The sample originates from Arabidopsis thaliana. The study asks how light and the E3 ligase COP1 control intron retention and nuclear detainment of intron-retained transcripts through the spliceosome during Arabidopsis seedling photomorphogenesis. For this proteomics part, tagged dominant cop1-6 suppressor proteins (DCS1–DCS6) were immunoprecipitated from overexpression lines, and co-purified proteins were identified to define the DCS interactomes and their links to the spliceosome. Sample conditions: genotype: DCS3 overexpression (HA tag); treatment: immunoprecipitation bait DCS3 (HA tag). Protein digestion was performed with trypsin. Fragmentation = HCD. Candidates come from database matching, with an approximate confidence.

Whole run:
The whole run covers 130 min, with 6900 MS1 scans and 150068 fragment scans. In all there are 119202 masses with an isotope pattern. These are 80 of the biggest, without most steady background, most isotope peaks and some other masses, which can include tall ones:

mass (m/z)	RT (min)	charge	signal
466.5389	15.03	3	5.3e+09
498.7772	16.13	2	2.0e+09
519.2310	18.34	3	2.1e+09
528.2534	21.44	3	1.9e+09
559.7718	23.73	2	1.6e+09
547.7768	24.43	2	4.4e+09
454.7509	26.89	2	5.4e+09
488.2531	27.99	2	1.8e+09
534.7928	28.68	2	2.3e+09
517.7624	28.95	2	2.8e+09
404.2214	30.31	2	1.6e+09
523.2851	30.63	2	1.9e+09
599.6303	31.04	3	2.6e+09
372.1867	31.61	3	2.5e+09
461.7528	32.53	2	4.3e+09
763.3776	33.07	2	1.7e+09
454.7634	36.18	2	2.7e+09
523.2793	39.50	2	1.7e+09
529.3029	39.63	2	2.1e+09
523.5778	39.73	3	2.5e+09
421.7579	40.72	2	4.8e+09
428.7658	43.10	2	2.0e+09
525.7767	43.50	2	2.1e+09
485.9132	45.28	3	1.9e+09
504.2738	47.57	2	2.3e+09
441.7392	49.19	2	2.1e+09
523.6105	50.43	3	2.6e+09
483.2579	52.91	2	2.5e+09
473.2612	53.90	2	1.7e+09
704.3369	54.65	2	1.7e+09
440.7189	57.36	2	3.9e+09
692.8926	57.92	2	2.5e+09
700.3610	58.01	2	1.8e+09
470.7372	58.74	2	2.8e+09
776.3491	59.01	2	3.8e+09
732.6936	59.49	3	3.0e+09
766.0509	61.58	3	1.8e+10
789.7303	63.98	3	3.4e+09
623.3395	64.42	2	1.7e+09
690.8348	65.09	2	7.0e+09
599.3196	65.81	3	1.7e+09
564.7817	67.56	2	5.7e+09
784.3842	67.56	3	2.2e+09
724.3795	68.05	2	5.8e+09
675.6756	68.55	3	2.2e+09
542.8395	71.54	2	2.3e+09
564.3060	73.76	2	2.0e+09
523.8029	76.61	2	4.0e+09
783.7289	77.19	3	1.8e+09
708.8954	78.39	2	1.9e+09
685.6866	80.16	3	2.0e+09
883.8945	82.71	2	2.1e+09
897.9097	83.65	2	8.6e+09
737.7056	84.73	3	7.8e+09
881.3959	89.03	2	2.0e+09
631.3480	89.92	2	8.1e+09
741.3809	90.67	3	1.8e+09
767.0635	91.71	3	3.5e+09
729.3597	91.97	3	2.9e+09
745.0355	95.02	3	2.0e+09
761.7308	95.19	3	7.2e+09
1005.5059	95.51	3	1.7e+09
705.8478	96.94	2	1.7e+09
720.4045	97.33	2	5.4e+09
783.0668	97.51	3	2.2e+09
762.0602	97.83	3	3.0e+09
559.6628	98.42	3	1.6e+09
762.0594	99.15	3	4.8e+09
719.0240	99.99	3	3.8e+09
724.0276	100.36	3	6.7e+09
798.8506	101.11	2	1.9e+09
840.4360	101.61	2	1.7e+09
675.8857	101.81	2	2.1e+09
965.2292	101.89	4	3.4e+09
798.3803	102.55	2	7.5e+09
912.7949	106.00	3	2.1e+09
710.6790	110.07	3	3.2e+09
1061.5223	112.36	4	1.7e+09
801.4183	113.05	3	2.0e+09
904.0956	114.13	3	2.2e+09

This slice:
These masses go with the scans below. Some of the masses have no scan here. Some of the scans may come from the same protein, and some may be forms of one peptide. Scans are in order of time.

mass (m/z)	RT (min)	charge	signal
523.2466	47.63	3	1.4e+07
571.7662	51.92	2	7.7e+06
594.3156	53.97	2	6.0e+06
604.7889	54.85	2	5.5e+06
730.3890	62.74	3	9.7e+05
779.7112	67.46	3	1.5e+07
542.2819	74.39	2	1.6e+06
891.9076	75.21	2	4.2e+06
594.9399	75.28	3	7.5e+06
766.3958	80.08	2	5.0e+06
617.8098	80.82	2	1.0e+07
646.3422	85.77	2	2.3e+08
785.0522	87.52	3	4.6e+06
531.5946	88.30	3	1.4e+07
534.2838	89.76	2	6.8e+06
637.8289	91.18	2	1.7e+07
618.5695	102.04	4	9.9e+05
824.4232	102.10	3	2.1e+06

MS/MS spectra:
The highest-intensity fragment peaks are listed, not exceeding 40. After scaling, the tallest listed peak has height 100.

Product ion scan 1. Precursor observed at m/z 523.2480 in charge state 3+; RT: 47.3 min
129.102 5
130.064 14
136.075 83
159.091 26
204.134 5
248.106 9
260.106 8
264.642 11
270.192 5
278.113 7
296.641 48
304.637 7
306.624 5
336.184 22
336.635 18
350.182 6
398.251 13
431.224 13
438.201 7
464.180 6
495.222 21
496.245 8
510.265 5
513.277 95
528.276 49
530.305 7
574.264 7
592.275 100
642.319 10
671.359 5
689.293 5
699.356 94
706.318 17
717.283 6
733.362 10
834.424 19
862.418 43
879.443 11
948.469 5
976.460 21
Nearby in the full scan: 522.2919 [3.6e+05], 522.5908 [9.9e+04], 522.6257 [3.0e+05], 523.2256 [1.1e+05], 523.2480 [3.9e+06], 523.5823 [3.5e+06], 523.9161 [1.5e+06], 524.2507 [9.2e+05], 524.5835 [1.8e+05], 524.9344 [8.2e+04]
Fragment ions: 204.134 y2 +GK | 438.201 y4 +SM[+15.9949] | 495.222 y5 +G | 592.275 y6 +P | 296.641 y6++ | 706.318 y7 +N | 270.192 b2 +RL | 398.251 b3 +Q | 513.277 b4 +D | 699.356 b5 +W | 350.182 b5++ | 862.418 b6 +Y | 976.460 b7 +N | 129.102 y1-H2O | 431.224 y5-CH4SO | 528.276 y6-CH4SO | 574.264 y6-H2O | 264.642 y6-CH4SO++ | 642.319 y7-CH4SO | 689.293 y7-NH3 | 496.245 b4-NH3 | 671.359 a5 | 834.424 a6 | 948.469 a7 | 278.113 int YN | 136.075 immonium Y | 159.091 immonium W
Possible peptides:
1. RLQDWYNPGSM[+15.9949]GK, 99%
From: Photosystem I chlorophyll a/b-binding protein 3-1, chloroplastic (LHCA3, Q9SY97)

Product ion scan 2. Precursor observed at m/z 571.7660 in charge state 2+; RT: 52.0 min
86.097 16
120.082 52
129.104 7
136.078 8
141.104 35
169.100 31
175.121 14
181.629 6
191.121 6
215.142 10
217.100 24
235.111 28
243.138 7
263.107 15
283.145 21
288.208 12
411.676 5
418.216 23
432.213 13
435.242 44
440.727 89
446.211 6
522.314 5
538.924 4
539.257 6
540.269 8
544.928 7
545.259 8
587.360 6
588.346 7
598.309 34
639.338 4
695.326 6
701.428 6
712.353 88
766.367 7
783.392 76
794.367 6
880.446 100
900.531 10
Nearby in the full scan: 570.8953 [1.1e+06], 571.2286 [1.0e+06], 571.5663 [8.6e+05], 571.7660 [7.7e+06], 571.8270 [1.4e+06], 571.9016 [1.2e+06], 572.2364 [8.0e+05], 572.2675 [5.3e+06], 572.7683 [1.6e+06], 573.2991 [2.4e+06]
Fragment ions: 175.121 y1 +R | 435.242 y3 +PY | 598.309 y4 +Y | 712.353 y5 +N | 783.392 y6 +A | 880.446 y7 +P | 440.727 y7++ | 263.107 b2 +FD | 418.216 y3-NH3 | 695.326 y5-NH3 | 766.367 y6-NH3 | 432.213 y7-NH3++ | 235.111 a2 | 141.104 int PA-CO | 169.100 int PA | 283.145 int PAN | 446.211 int PANY | 120.082 immonium F | 136.078 immonium Y
Possible peptides:
1. FDPANYPYR, 99%
From: Alpha-dioxygenase 1 (DOX1, Q9SGH6)

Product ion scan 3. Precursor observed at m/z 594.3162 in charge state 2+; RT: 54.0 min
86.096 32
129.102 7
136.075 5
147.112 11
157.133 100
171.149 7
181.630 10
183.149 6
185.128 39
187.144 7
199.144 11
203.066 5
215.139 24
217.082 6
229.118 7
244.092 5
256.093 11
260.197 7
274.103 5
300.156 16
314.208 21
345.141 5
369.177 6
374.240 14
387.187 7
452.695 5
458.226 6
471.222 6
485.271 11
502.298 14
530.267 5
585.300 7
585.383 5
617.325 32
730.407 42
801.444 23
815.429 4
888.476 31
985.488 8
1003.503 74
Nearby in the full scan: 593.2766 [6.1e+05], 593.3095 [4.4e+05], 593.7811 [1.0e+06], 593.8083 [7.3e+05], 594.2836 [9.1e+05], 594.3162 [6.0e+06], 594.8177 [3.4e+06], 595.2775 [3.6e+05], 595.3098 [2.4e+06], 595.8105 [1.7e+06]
Fragment ions: 147.112 y1 +K | 260.197 y2 +L | 374.240 y3 +N | 502.298 y4 +Q | 617.325 y5 +D | 730.407 y6 +L | 801.444 y7 +A | 888.476 y8 +S | 1003.503 y9 +D | 185.128 b2 +AL | 300.156 b3 +D | 387.187 b4 +S | 458.226 b5 +A | 129.102 y1-H2O | 485.271 y4-NH3 | 985.488 y9-H2O | 369.177 b4-H2O | 157.133 a2 | 203.066 int DS | 229.118 int LD | 244.092 int DQ | 256.093 int DSA-H2O | 274.103 int DSA | 471.222 int LDQN | 86.096 immonium L/I
Possible peptides:
1. ALDSALDQNLK, 99%
From: ATP-dependent Clp protease ATP-binding subunit CLPT2, chloroplastic (CLPT2, Q8GW78)

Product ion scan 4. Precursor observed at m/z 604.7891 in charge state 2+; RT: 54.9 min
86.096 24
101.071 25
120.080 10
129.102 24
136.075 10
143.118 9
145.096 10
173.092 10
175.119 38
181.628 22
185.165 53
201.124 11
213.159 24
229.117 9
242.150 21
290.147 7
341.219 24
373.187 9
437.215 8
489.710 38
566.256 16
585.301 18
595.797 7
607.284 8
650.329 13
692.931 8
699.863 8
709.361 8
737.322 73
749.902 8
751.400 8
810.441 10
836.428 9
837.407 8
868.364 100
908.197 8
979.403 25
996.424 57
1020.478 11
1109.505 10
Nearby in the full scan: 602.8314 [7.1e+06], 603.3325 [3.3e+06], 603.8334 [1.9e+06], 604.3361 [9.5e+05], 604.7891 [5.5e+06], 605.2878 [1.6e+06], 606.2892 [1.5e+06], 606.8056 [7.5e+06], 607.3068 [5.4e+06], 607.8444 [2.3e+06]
Fragment ions: 175.119 y1 +R | 290.147 y2 +D | 437.215 y3 +F | 566.256 y4 +E | 737.322 y6 +GN | 868.364 y7 +M | 996.424 y8 +Q | 1109.505 y9 +L | 213.159 b2 +VL | 341.219 b3 +Q | 979.403 y8-NH3 | 489.710 y8-H2O++ | 185.165 a2 | 242.150 int LQ | 86.096 immonium L/I | 101.071 immonium Q | 120.080 immonium F
Possible peptides:
1. VLQMGNEFDR, 99%
From: COP9 signalosome complex subunit 1 (CSN1, P45432)

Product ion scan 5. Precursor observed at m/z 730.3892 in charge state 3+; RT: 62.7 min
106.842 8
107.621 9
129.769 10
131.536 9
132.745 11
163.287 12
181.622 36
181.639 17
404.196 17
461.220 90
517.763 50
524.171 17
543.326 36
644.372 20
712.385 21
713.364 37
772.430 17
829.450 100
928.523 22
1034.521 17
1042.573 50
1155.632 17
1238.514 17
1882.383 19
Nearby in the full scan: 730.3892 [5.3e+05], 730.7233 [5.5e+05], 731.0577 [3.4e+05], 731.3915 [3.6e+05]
Fragment ions: 543.326 y5 | 644.372 y6 +T | 772.430 y7 +Q | 829.450 y8 +G | 928.523 y9 +V | 1042.573 y10 +N | 1155.632 y11 +L | 404.196 b6++ | 461.220 b7++ +N | 1034.521 b8 +L | 517.763 b8++
Possible peptides:
1. HLHQQYNLLNVGQTPTGIR, 99%
From: Alpha-dioxygenase 1 (DOX1, Q9SGH6)

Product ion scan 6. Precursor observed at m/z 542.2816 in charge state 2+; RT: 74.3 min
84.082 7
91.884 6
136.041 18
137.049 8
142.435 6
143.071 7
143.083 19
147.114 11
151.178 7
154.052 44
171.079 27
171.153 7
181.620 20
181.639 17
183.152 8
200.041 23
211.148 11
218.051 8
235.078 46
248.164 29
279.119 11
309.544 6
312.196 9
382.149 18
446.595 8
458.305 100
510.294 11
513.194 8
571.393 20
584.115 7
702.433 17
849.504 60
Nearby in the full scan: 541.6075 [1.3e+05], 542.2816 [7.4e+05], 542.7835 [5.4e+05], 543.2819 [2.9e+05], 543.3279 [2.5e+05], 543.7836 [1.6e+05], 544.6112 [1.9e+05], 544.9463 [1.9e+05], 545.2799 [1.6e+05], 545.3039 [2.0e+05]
Fragment ions: 147.114 y1 +K | 248.164 y2 +T | 458.305 y4 +PI | 571.393 y5 +I | 702.433 y6 +M | 849.504 y7 +F | 235.078 b2 +SM[+15.9949] | 382.149 b3 +F | 513.194 b4 +M | 171.079 b2-CH4SO | 510.294 parent-CH4SO++ | 183.152 int IP-CO | 211.148 int IP | 279.119 int FM | 312.196 int PIT | 84.082 immonium K-NH3
Possible peptides:
1. SM[+15.9949]FMIPITK, 99%
From: Alpha-dioxygenase 1 (DOX1, Q9SGH6)

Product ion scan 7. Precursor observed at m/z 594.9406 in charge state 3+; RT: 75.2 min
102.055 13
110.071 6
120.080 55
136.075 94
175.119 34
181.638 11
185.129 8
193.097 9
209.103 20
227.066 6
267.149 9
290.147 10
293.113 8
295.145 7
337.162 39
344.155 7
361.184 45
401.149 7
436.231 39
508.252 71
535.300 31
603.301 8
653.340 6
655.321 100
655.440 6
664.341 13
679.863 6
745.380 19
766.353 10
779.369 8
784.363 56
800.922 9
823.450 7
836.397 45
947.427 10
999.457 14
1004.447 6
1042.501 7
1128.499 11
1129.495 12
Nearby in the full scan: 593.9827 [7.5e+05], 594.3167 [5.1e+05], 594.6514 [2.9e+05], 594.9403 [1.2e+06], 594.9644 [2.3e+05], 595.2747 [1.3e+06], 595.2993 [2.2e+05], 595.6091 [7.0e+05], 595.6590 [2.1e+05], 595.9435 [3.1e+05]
Fragment ions: 175.119 y1 +R | 290.147 y2 +D | 361.184 y3 +A | 508.252 y4 +F | 655.321 y5 +F | 784.363 y6 +E | 947.427 y7 +Y | 1004.447 y8 +G | 209.103 b2 +AH | 337.162 b3 +Q | 436.231 b4 +V | 535.300 b5 +V | 664.341 b6 +E | 779.369 b7 +D | 836.397 b8 +G | 999.457 b9 +Y | 1128.499 b10 +E | 344.155 y3-NH3 | 766.353 y6-H2O | 267.149 int FF-CO | 293.113 int YE | 295.145 int FF | 102.055 immonium E | 110.071 immonium H | 120.080 immonium F | 136.075 immonium Y | 1129.495 b10 isotope
Possible peptides:
1. AHQVVEDGYEFFADR, 99%
From: Serine/threonine-protein phosphatase PP1 isozyme 2 (TOPP2, P48482) (or a close relative)

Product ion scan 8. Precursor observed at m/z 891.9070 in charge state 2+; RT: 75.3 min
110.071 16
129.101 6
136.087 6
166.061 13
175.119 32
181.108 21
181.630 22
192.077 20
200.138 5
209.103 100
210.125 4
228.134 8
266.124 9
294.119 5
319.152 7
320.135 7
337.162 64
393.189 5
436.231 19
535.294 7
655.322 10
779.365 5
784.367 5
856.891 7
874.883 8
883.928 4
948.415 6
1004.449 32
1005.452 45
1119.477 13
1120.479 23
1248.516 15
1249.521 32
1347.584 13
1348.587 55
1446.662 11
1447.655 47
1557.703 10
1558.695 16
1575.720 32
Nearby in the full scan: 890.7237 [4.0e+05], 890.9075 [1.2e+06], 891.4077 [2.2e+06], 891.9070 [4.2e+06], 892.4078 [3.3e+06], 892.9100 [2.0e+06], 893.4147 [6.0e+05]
The same neutral mass as scan 7, at another charge and at about the same time. Recurring here: that scan's b3, b4, b5, b7, y1, y5, y6 and y8.
Fragment ions: 175.119 y1 +R | 655.322 y5 | 784.367 y6 +E | 1004.449 y8 +GY | 1119.477 y9 +D | 1248.516 y10 +E | 1347.584 y11 +V | 1446.662 y12 +V | 209.103 b2 +AH | 337.162 b3 +Q | 436.231 b4 +V | 535.294 b5 +V | 779.365 b7 +ED | 1557.703 y13-NH3 | 319.152 b3-H2O | 320.135 b3-NH3 | 181.108 a2 | 200.138 int QV-CO | 228.134 int QV | 266.124 int HQ | 110.071 immonium H | 1558.695 y13-NH3 isotope
Possible peptides:
1. AHQVVEDGYEFFADR, 99%
From: Serine/threonine-protein phosphatase PP1 isozyme 2 (TOPP2, P48482) (or a close relative)

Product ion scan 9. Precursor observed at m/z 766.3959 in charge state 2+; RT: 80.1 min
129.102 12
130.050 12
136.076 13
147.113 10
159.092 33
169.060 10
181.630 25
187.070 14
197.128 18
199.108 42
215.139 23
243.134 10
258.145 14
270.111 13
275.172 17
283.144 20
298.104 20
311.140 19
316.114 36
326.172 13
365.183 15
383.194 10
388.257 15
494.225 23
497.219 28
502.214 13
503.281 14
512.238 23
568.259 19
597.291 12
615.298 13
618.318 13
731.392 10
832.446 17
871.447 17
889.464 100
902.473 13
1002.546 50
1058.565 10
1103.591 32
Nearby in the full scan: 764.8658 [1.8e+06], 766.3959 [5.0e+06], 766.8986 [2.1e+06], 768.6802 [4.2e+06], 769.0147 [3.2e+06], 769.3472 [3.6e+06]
Fragment ions: 147.113 y1 +K | 275.172 y2 +Q | 388.257 y3 +I | 503.281 y4 +D | 618.318 y5 +D | 731.392 y6 +I | 832.446 y7 +T | 889.464 y8 +G | 1002.546 y9 +I | 1103.591 y10 +T | 187.070 b2 +EG | 316.114 b3 +E | 129.102 y1-H2O | 258.145 y2-NH3 | 871.447 y8-H2O | 169.060 b2-H2O | 298.104 b3-H2O | 512.238 b5-H2O | 197.128 int LT-H2O | 215.139 int LT | 243.134 int EL
Possible peptides:
1. EGELTIGTIDDIQK, 99%
From: DNA damage-binding protein 1a (DDB1A, Q9M0V3) (or a close relative)

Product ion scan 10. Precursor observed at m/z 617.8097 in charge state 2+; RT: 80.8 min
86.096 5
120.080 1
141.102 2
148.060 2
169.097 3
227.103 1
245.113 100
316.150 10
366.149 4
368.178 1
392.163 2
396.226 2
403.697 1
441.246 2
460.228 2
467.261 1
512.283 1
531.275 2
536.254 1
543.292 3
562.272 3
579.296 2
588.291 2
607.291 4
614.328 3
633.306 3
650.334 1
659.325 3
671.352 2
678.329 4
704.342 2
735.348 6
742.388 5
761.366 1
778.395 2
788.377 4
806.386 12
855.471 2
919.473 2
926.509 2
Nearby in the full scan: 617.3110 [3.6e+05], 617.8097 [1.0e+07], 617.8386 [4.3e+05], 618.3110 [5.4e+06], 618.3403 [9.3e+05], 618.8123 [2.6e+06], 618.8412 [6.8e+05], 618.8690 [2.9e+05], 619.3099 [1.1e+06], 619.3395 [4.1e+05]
Fragment ions: 148.060 y1 +E | 245.113 y2 +P | 316.150 y3 +A | 366.149 b3 +FAM[+15.9949] | 536.254 b5 +LG | 607.291 b6 +A | 678.329 b7 +A | 735.348 b8 +G | 806.386 b9 +A | 919.473 b10 +I | 227.103 y2-H2O | 543.292 b6-CH4SO | 614.328 b7-CH4SO | 671.352 b8-CH4SO | 742.388 b9-CH4SO | 788.377 b9-H2O | 855.471 b10-CH4SO | 926.509 b11-CH4SO | 579.296 a6 | 650.334 a7 | 778.395 a9 | 141.102 int AP-CO | 169.097 int AP | 86.096 immonium L/I | 120.080 immonium F
Possible peptides:
1. FAM[+15.9949]LGAAGAIAPE, 99%
From: Photosystem I chlorophyll a/b-binding protein 3-1, chloroplastic (LHCA3, Q9SY97)

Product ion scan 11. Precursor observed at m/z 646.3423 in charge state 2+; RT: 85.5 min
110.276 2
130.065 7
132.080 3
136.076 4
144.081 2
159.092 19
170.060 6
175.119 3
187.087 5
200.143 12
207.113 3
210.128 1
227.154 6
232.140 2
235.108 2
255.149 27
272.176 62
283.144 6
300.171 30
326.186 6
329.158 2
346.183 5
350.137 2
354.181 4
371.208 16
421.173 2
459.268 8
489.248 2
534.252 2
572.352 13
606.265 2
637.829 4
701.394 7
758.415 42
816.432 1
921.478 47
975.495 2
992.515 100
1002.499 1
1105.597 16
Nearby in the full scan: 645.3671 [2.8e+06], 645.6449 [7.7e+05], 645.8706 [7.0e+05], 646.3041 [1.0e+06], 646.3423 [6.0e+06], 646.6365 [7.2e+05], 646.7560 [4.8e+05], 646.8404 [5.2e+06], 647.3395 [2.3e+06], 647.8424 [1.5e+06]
Fragment ions: 175.119 y1 +R | 232.140 y2 +G | 346.183 y3 +N | 459.268 y4 +I | 572.352 y5 +I | 701.394 y6 +E | 758.415 y7 +G | 921.478 y8 +Y | 992.515 y9 +A | 1105.597 y10 +L | 300.171 b2 +WL | 371.208 b3 +A | 329.158 y3-NH3 | 975.495 y9-NH3 | 272.176 a2 | 637.829 parent-NH3++ | 207.113 int AY-CO | 235.108 int AY | 350.137 int YGE | 421.173 int AYGE | 136.076 immonium Y | 159.092 immonium W
Possible peptides:
1. WLAYGEIINGR, 99%
From: Photosystem I chlorophyll a/b-binding protein 3-1, chloroplastic (LHCA3, Q9SY97)

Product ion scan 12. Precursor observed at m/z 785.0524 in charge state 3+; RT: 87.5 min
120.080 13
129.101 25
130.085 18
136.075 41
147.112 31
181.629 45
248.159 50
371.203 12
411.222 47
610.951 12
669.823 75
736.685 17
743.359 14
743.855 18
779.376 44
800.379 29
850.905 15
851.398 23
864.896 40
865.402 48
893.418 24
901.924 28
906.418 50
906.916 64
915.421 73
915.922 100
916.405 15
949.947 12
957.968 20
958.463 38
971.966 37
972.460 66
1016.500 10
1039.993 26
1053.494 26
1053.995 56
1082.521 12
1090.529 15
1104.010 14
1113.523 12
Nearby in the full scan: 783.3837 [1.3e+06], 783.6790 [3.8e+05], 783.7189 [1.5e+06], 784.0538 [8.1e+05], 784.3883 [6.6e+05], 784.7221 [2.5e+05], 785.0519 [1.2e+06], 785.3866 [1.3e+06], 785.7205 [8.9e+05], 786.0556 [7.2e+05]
Fragment ions: 147.112 y1 +K | 248.159 y2 +T | 411.222 y3 +Y | 371.203 b6++ | 669.823 b11++ | 743.359 b12++ +F | 800.379 b13++ +N | 864.896 b14++ +E | 915.421 b15++ +T | 971.966 b16++ +I | 1053.494 b17++ +Y | 1104.010 b18++ +T | 129.101 y1-H2O | 130.085 y1-NH3 | 906.418 b15-H2O++ | 906.916 b15-NH3++ | 779.376 parent-NH3+++ | 120.080 immonium F | 136.075 immonium Y | 743.855 b12++ isotope | 865.402 b14++ isotope | 915.922 b15++ isotope | 972.460 b16++ isotope | 1053.995 b17++ isotope
Possible peptides:
1. RLEADRFFTSDFNETIYTK, 99%
From: Alpha-dioxygenase 1 (DOX1, Q9SGH6)

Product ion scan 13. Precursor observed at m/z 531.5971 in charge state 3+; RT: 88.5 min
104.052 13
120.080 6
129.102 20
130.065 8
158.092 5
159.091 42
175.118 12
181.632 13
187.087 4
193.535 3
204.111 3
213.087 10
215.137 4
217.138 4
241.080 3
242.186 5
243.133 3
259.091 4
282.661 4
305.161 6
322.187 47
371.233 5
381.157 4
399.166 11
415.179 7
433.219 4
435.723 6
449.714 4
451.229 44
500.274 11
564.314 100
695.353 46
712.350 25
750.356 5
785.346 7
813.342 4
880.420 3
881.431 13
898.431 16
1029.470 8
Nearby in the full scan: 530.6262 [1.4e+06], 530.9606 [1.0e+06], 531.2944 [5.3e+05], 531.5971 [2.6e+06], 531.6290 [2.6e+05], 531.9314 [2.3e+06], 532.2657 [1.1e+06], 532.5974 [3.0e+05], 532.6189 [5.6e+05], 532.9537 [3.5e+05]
Fragment ions: 175.118 y1 +R | 322.187 y2 +F | 451.229 y3 +E | 564.314 y4 +L | 282.661 y4++ | 695.353 y5 +M | 881.431 y6 +W | 242.186 b2 +LK | 371.233 b3 +E | 500.274 b4 +E | 712.350 b6 +PD | 898.431 b7 +W | 449.714 b7++ | 1029.470 b8 +M | 158.092 y1-NH3 | 305.161 y2-NH3 | 433.219 y3-H2O | 880.420 b7-H2O | 213.087 int PD | 215.137 int LE-CO | 241.080 int EE-H2O | 243.133 int LE | 259.091 int EE | 399.166 int PDW | 104.052 immonium M | 120.080 immonium F | 159.091 immonium W
Possible peptides:
1. LKEEPDWMLEFR, 98%
From: Iron-sulfur cluster assembly SufBD family protein ABCI8, chloroplastic (ABCI8, Q9ZS97)

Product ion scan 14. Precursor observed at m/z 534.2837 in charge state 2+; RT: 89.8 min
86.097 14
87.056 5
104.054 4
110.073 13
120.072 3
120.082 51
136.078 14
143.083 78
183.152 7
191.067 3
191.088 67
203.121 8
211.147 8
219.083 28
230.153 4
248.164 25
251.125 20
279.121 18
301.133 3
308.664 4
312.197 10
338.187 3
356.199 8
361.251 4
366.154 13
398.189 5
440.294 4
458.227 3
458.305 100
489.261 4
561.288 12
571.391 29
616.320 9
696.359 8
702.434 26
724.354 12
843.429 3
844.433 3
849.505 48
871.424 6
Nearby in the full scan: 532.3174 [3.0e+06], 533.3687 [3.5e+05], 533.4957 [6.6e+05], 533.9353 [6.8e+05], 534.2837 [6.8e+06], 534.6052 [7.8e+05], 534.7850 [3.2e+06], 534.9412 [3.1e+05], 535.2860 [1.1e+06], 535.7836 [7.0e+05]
Compared with scan 6, this peptide measures about 16.00 Da lighter. Recurring here: scan 6's y2, y4, y5, y6 and y7. Shifted by that mass: that scan's b2 to 219.083, b3 to 366.154.
Fragment ions: 248.164 y2 +TK | 361.251 y3 +I | 458.305 y4 +P | 571.391 y5 +I | 702.434 y6 +M | 849.505 y7 +F | 219.083 b2 +SM | 366.154 b3 +F | 230.153 y2-H2O | 440.294 y4-H2O | 191.088 a2 | 183.152 int IP-CO | 211.147 int IP | 251.125 int MF-CO | 279.121 int MF | 312.197 int PIT | 489.261 int FMIP | 86.097 immonium L/I | 104.054 immonium M | 120.082 immonium F
Possible peptides:
1. SMFMIPITK, 99%
From: Alpha-dioxygenase 1 (DOX1, Q9SGH6)

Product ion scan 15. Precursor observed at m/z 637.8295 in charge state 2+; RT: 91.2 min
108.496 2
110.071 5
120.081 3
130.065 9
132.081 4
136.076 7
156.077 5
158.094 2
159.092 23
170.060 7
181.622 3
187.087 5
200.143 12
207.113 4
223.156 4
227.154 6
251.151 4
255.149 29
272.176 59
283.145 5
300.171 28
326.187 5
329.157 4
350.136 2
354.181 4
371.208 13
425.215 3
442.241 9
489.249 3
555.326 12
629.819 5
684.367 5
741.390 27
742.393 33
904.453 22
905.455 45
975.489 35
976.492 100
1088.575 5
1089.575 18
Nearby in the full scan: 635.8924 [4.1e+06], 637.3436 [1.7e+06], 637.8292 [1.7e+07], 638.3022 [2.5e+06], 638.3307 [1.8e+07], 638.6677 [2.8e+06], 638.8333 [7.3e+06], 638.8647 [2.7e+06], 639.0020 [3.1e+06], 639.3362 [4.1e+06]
Relative to scan 11, the neutral mass is about 17.03 Da lighter. Recurring here: that scan's b2 and b3. Shifted by that mass: scan 11's y3 to 329.157, y4 to 442.241, y5 to 555.326, y6 to 684.367, y7 to 741.390.
Fragment ions: 329.157 y3 +N[-17.0265]GR | 442.241 y4 +I | 555.326 y5 +I | 684.367 y6 +E | 741.390 y7 +G | 904.453 y8 +Y | 975.489 y9 +A | 1088.575 y10 +L | 300.171 b2 +WL | 371.208 b3 +A | 158.094 y1-NH3 | 425.215 y4-NH3 | 272.176 a2 | 350.136 int YGE | 136.076 immonium Y | 159.092 immonium W
Possible peptides:
1. WLAYGEIIN[-17.0265]GR, 70%
2. none of these, 30%
From: Photosystem I chlorophyll a/b-binding protein 3-1, chloroplastic (LHCA3, Q9SY97), if the peptide is right

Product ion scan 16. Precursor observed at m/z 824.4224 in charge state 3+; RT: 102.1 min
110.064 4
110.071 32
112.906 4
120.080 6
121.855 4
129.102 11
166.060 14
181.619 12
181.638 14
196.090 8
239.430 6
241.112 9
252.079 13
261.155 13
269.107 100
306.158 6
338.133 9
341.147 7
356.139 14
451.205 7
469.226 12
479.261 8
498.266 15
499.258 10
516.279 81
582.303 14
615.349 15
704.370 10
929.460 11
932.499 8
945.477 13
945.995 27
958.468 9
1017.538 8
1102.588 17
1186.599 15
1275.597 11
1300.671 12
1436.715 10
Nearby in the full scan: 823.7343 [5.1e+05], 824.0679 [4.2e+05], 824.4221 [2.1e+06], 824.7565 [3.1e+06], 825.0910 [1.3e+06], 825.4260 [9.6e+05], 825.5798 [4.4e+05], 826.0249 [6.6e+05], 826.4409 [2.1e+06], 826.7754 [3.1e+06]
Fragment ions: 261.155 y2 +NK | 516.279 y5 +PGT | 615.349 y6 +V | 958.468 y9 +IDD | 1186.599 y11 +LD | 1436.715 y13 +HI | 945.477 y17++ | 269.107 b2 +MH | 356.139 b3 +S | 469.226 b4 +L | 582.303 b5 +L | 129.102 y1-H2O | 498.266 y5-H2O | 499.258 y5-NH3 | 338.133 b3-H2O | 451.205 b4-H2O | 1017.538 b9-H2O | 241.112 a2 | 341.147 int PDQ | 479.261 int HILD | 704.370 int PDQLHI | 110.071 immonium H
Possible peptides:
1. MHSLLPDQLHILDIDDVPGTNK, 90%
From: Alpha-dioxygenase 1 (DOX1, Q9SGH6)

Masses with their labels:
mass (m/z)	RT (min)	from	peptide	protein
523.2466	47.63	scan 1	RLQDWYNPGSM[+15.9949]GK	LHCA3
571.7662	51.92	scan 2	FDPANYPYR	DOX1
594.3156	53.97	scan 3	ALDSALDQNLK	CLPT2
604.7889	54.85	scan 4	VLQMGNEFDR	CSN1
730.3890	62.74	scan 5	HLHQQYNLLNVGQTPTGIR	DOX1
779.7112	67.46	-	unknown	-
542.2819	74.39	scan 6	SM[+15.9949]FMIPITK	DOX1
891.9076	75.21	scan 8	AHQVVEDGYEFFADR	TOPP2 (or a close relative)
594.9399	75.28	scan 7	AHQVVEDGYEFFADR	TOPP2 (or a close relative)
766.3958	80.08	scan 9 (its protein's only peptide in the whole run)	EGELTIGTIDDIQK	DDB1A (or a close relative) (rests on one peptide)
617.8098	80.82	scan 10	FAM[+15.9949]LGAAGAIAPE	LHCA3
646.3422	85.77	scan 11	WLAYGEIINGR	LHCA3
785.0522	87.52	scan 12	RLEADRFFTSDFNETIYTK	DOX1
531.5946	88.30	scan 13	LKEEPDWMLEFR	ABCI8
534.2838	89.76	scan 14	SMFMIPITK	DOX1
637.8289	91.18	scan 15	WLAYGEIIN[-17.0265]GR (uncertain)	LHCA3, if the peptide is right
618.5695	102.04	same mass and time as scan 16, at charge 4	MHSLLPDQLHILDIDDVPGTNK	DOX1
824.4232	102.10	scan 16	MHSLLPDQLHILDIDDVPGTNK	DOX1

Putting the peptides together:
- Scans 1, 10 and 11: 3 peptides of Photosystem I chlorophyll a/b-binding protein 3-1, chloroplastic (LHCA3, Q9SY97). These scans cover residues 95-118 and 170-182 of its 273 residues. Scan 15 may belong here too.
- Scans 2, 5, 6, 12, 14 and 16: 5 peptides of Alpha-dioxygenase 1 (DOX1, Q9SGH6). These scans cover residues 64-91, 388-409, 501-509 and 566-584 of its 639 residues.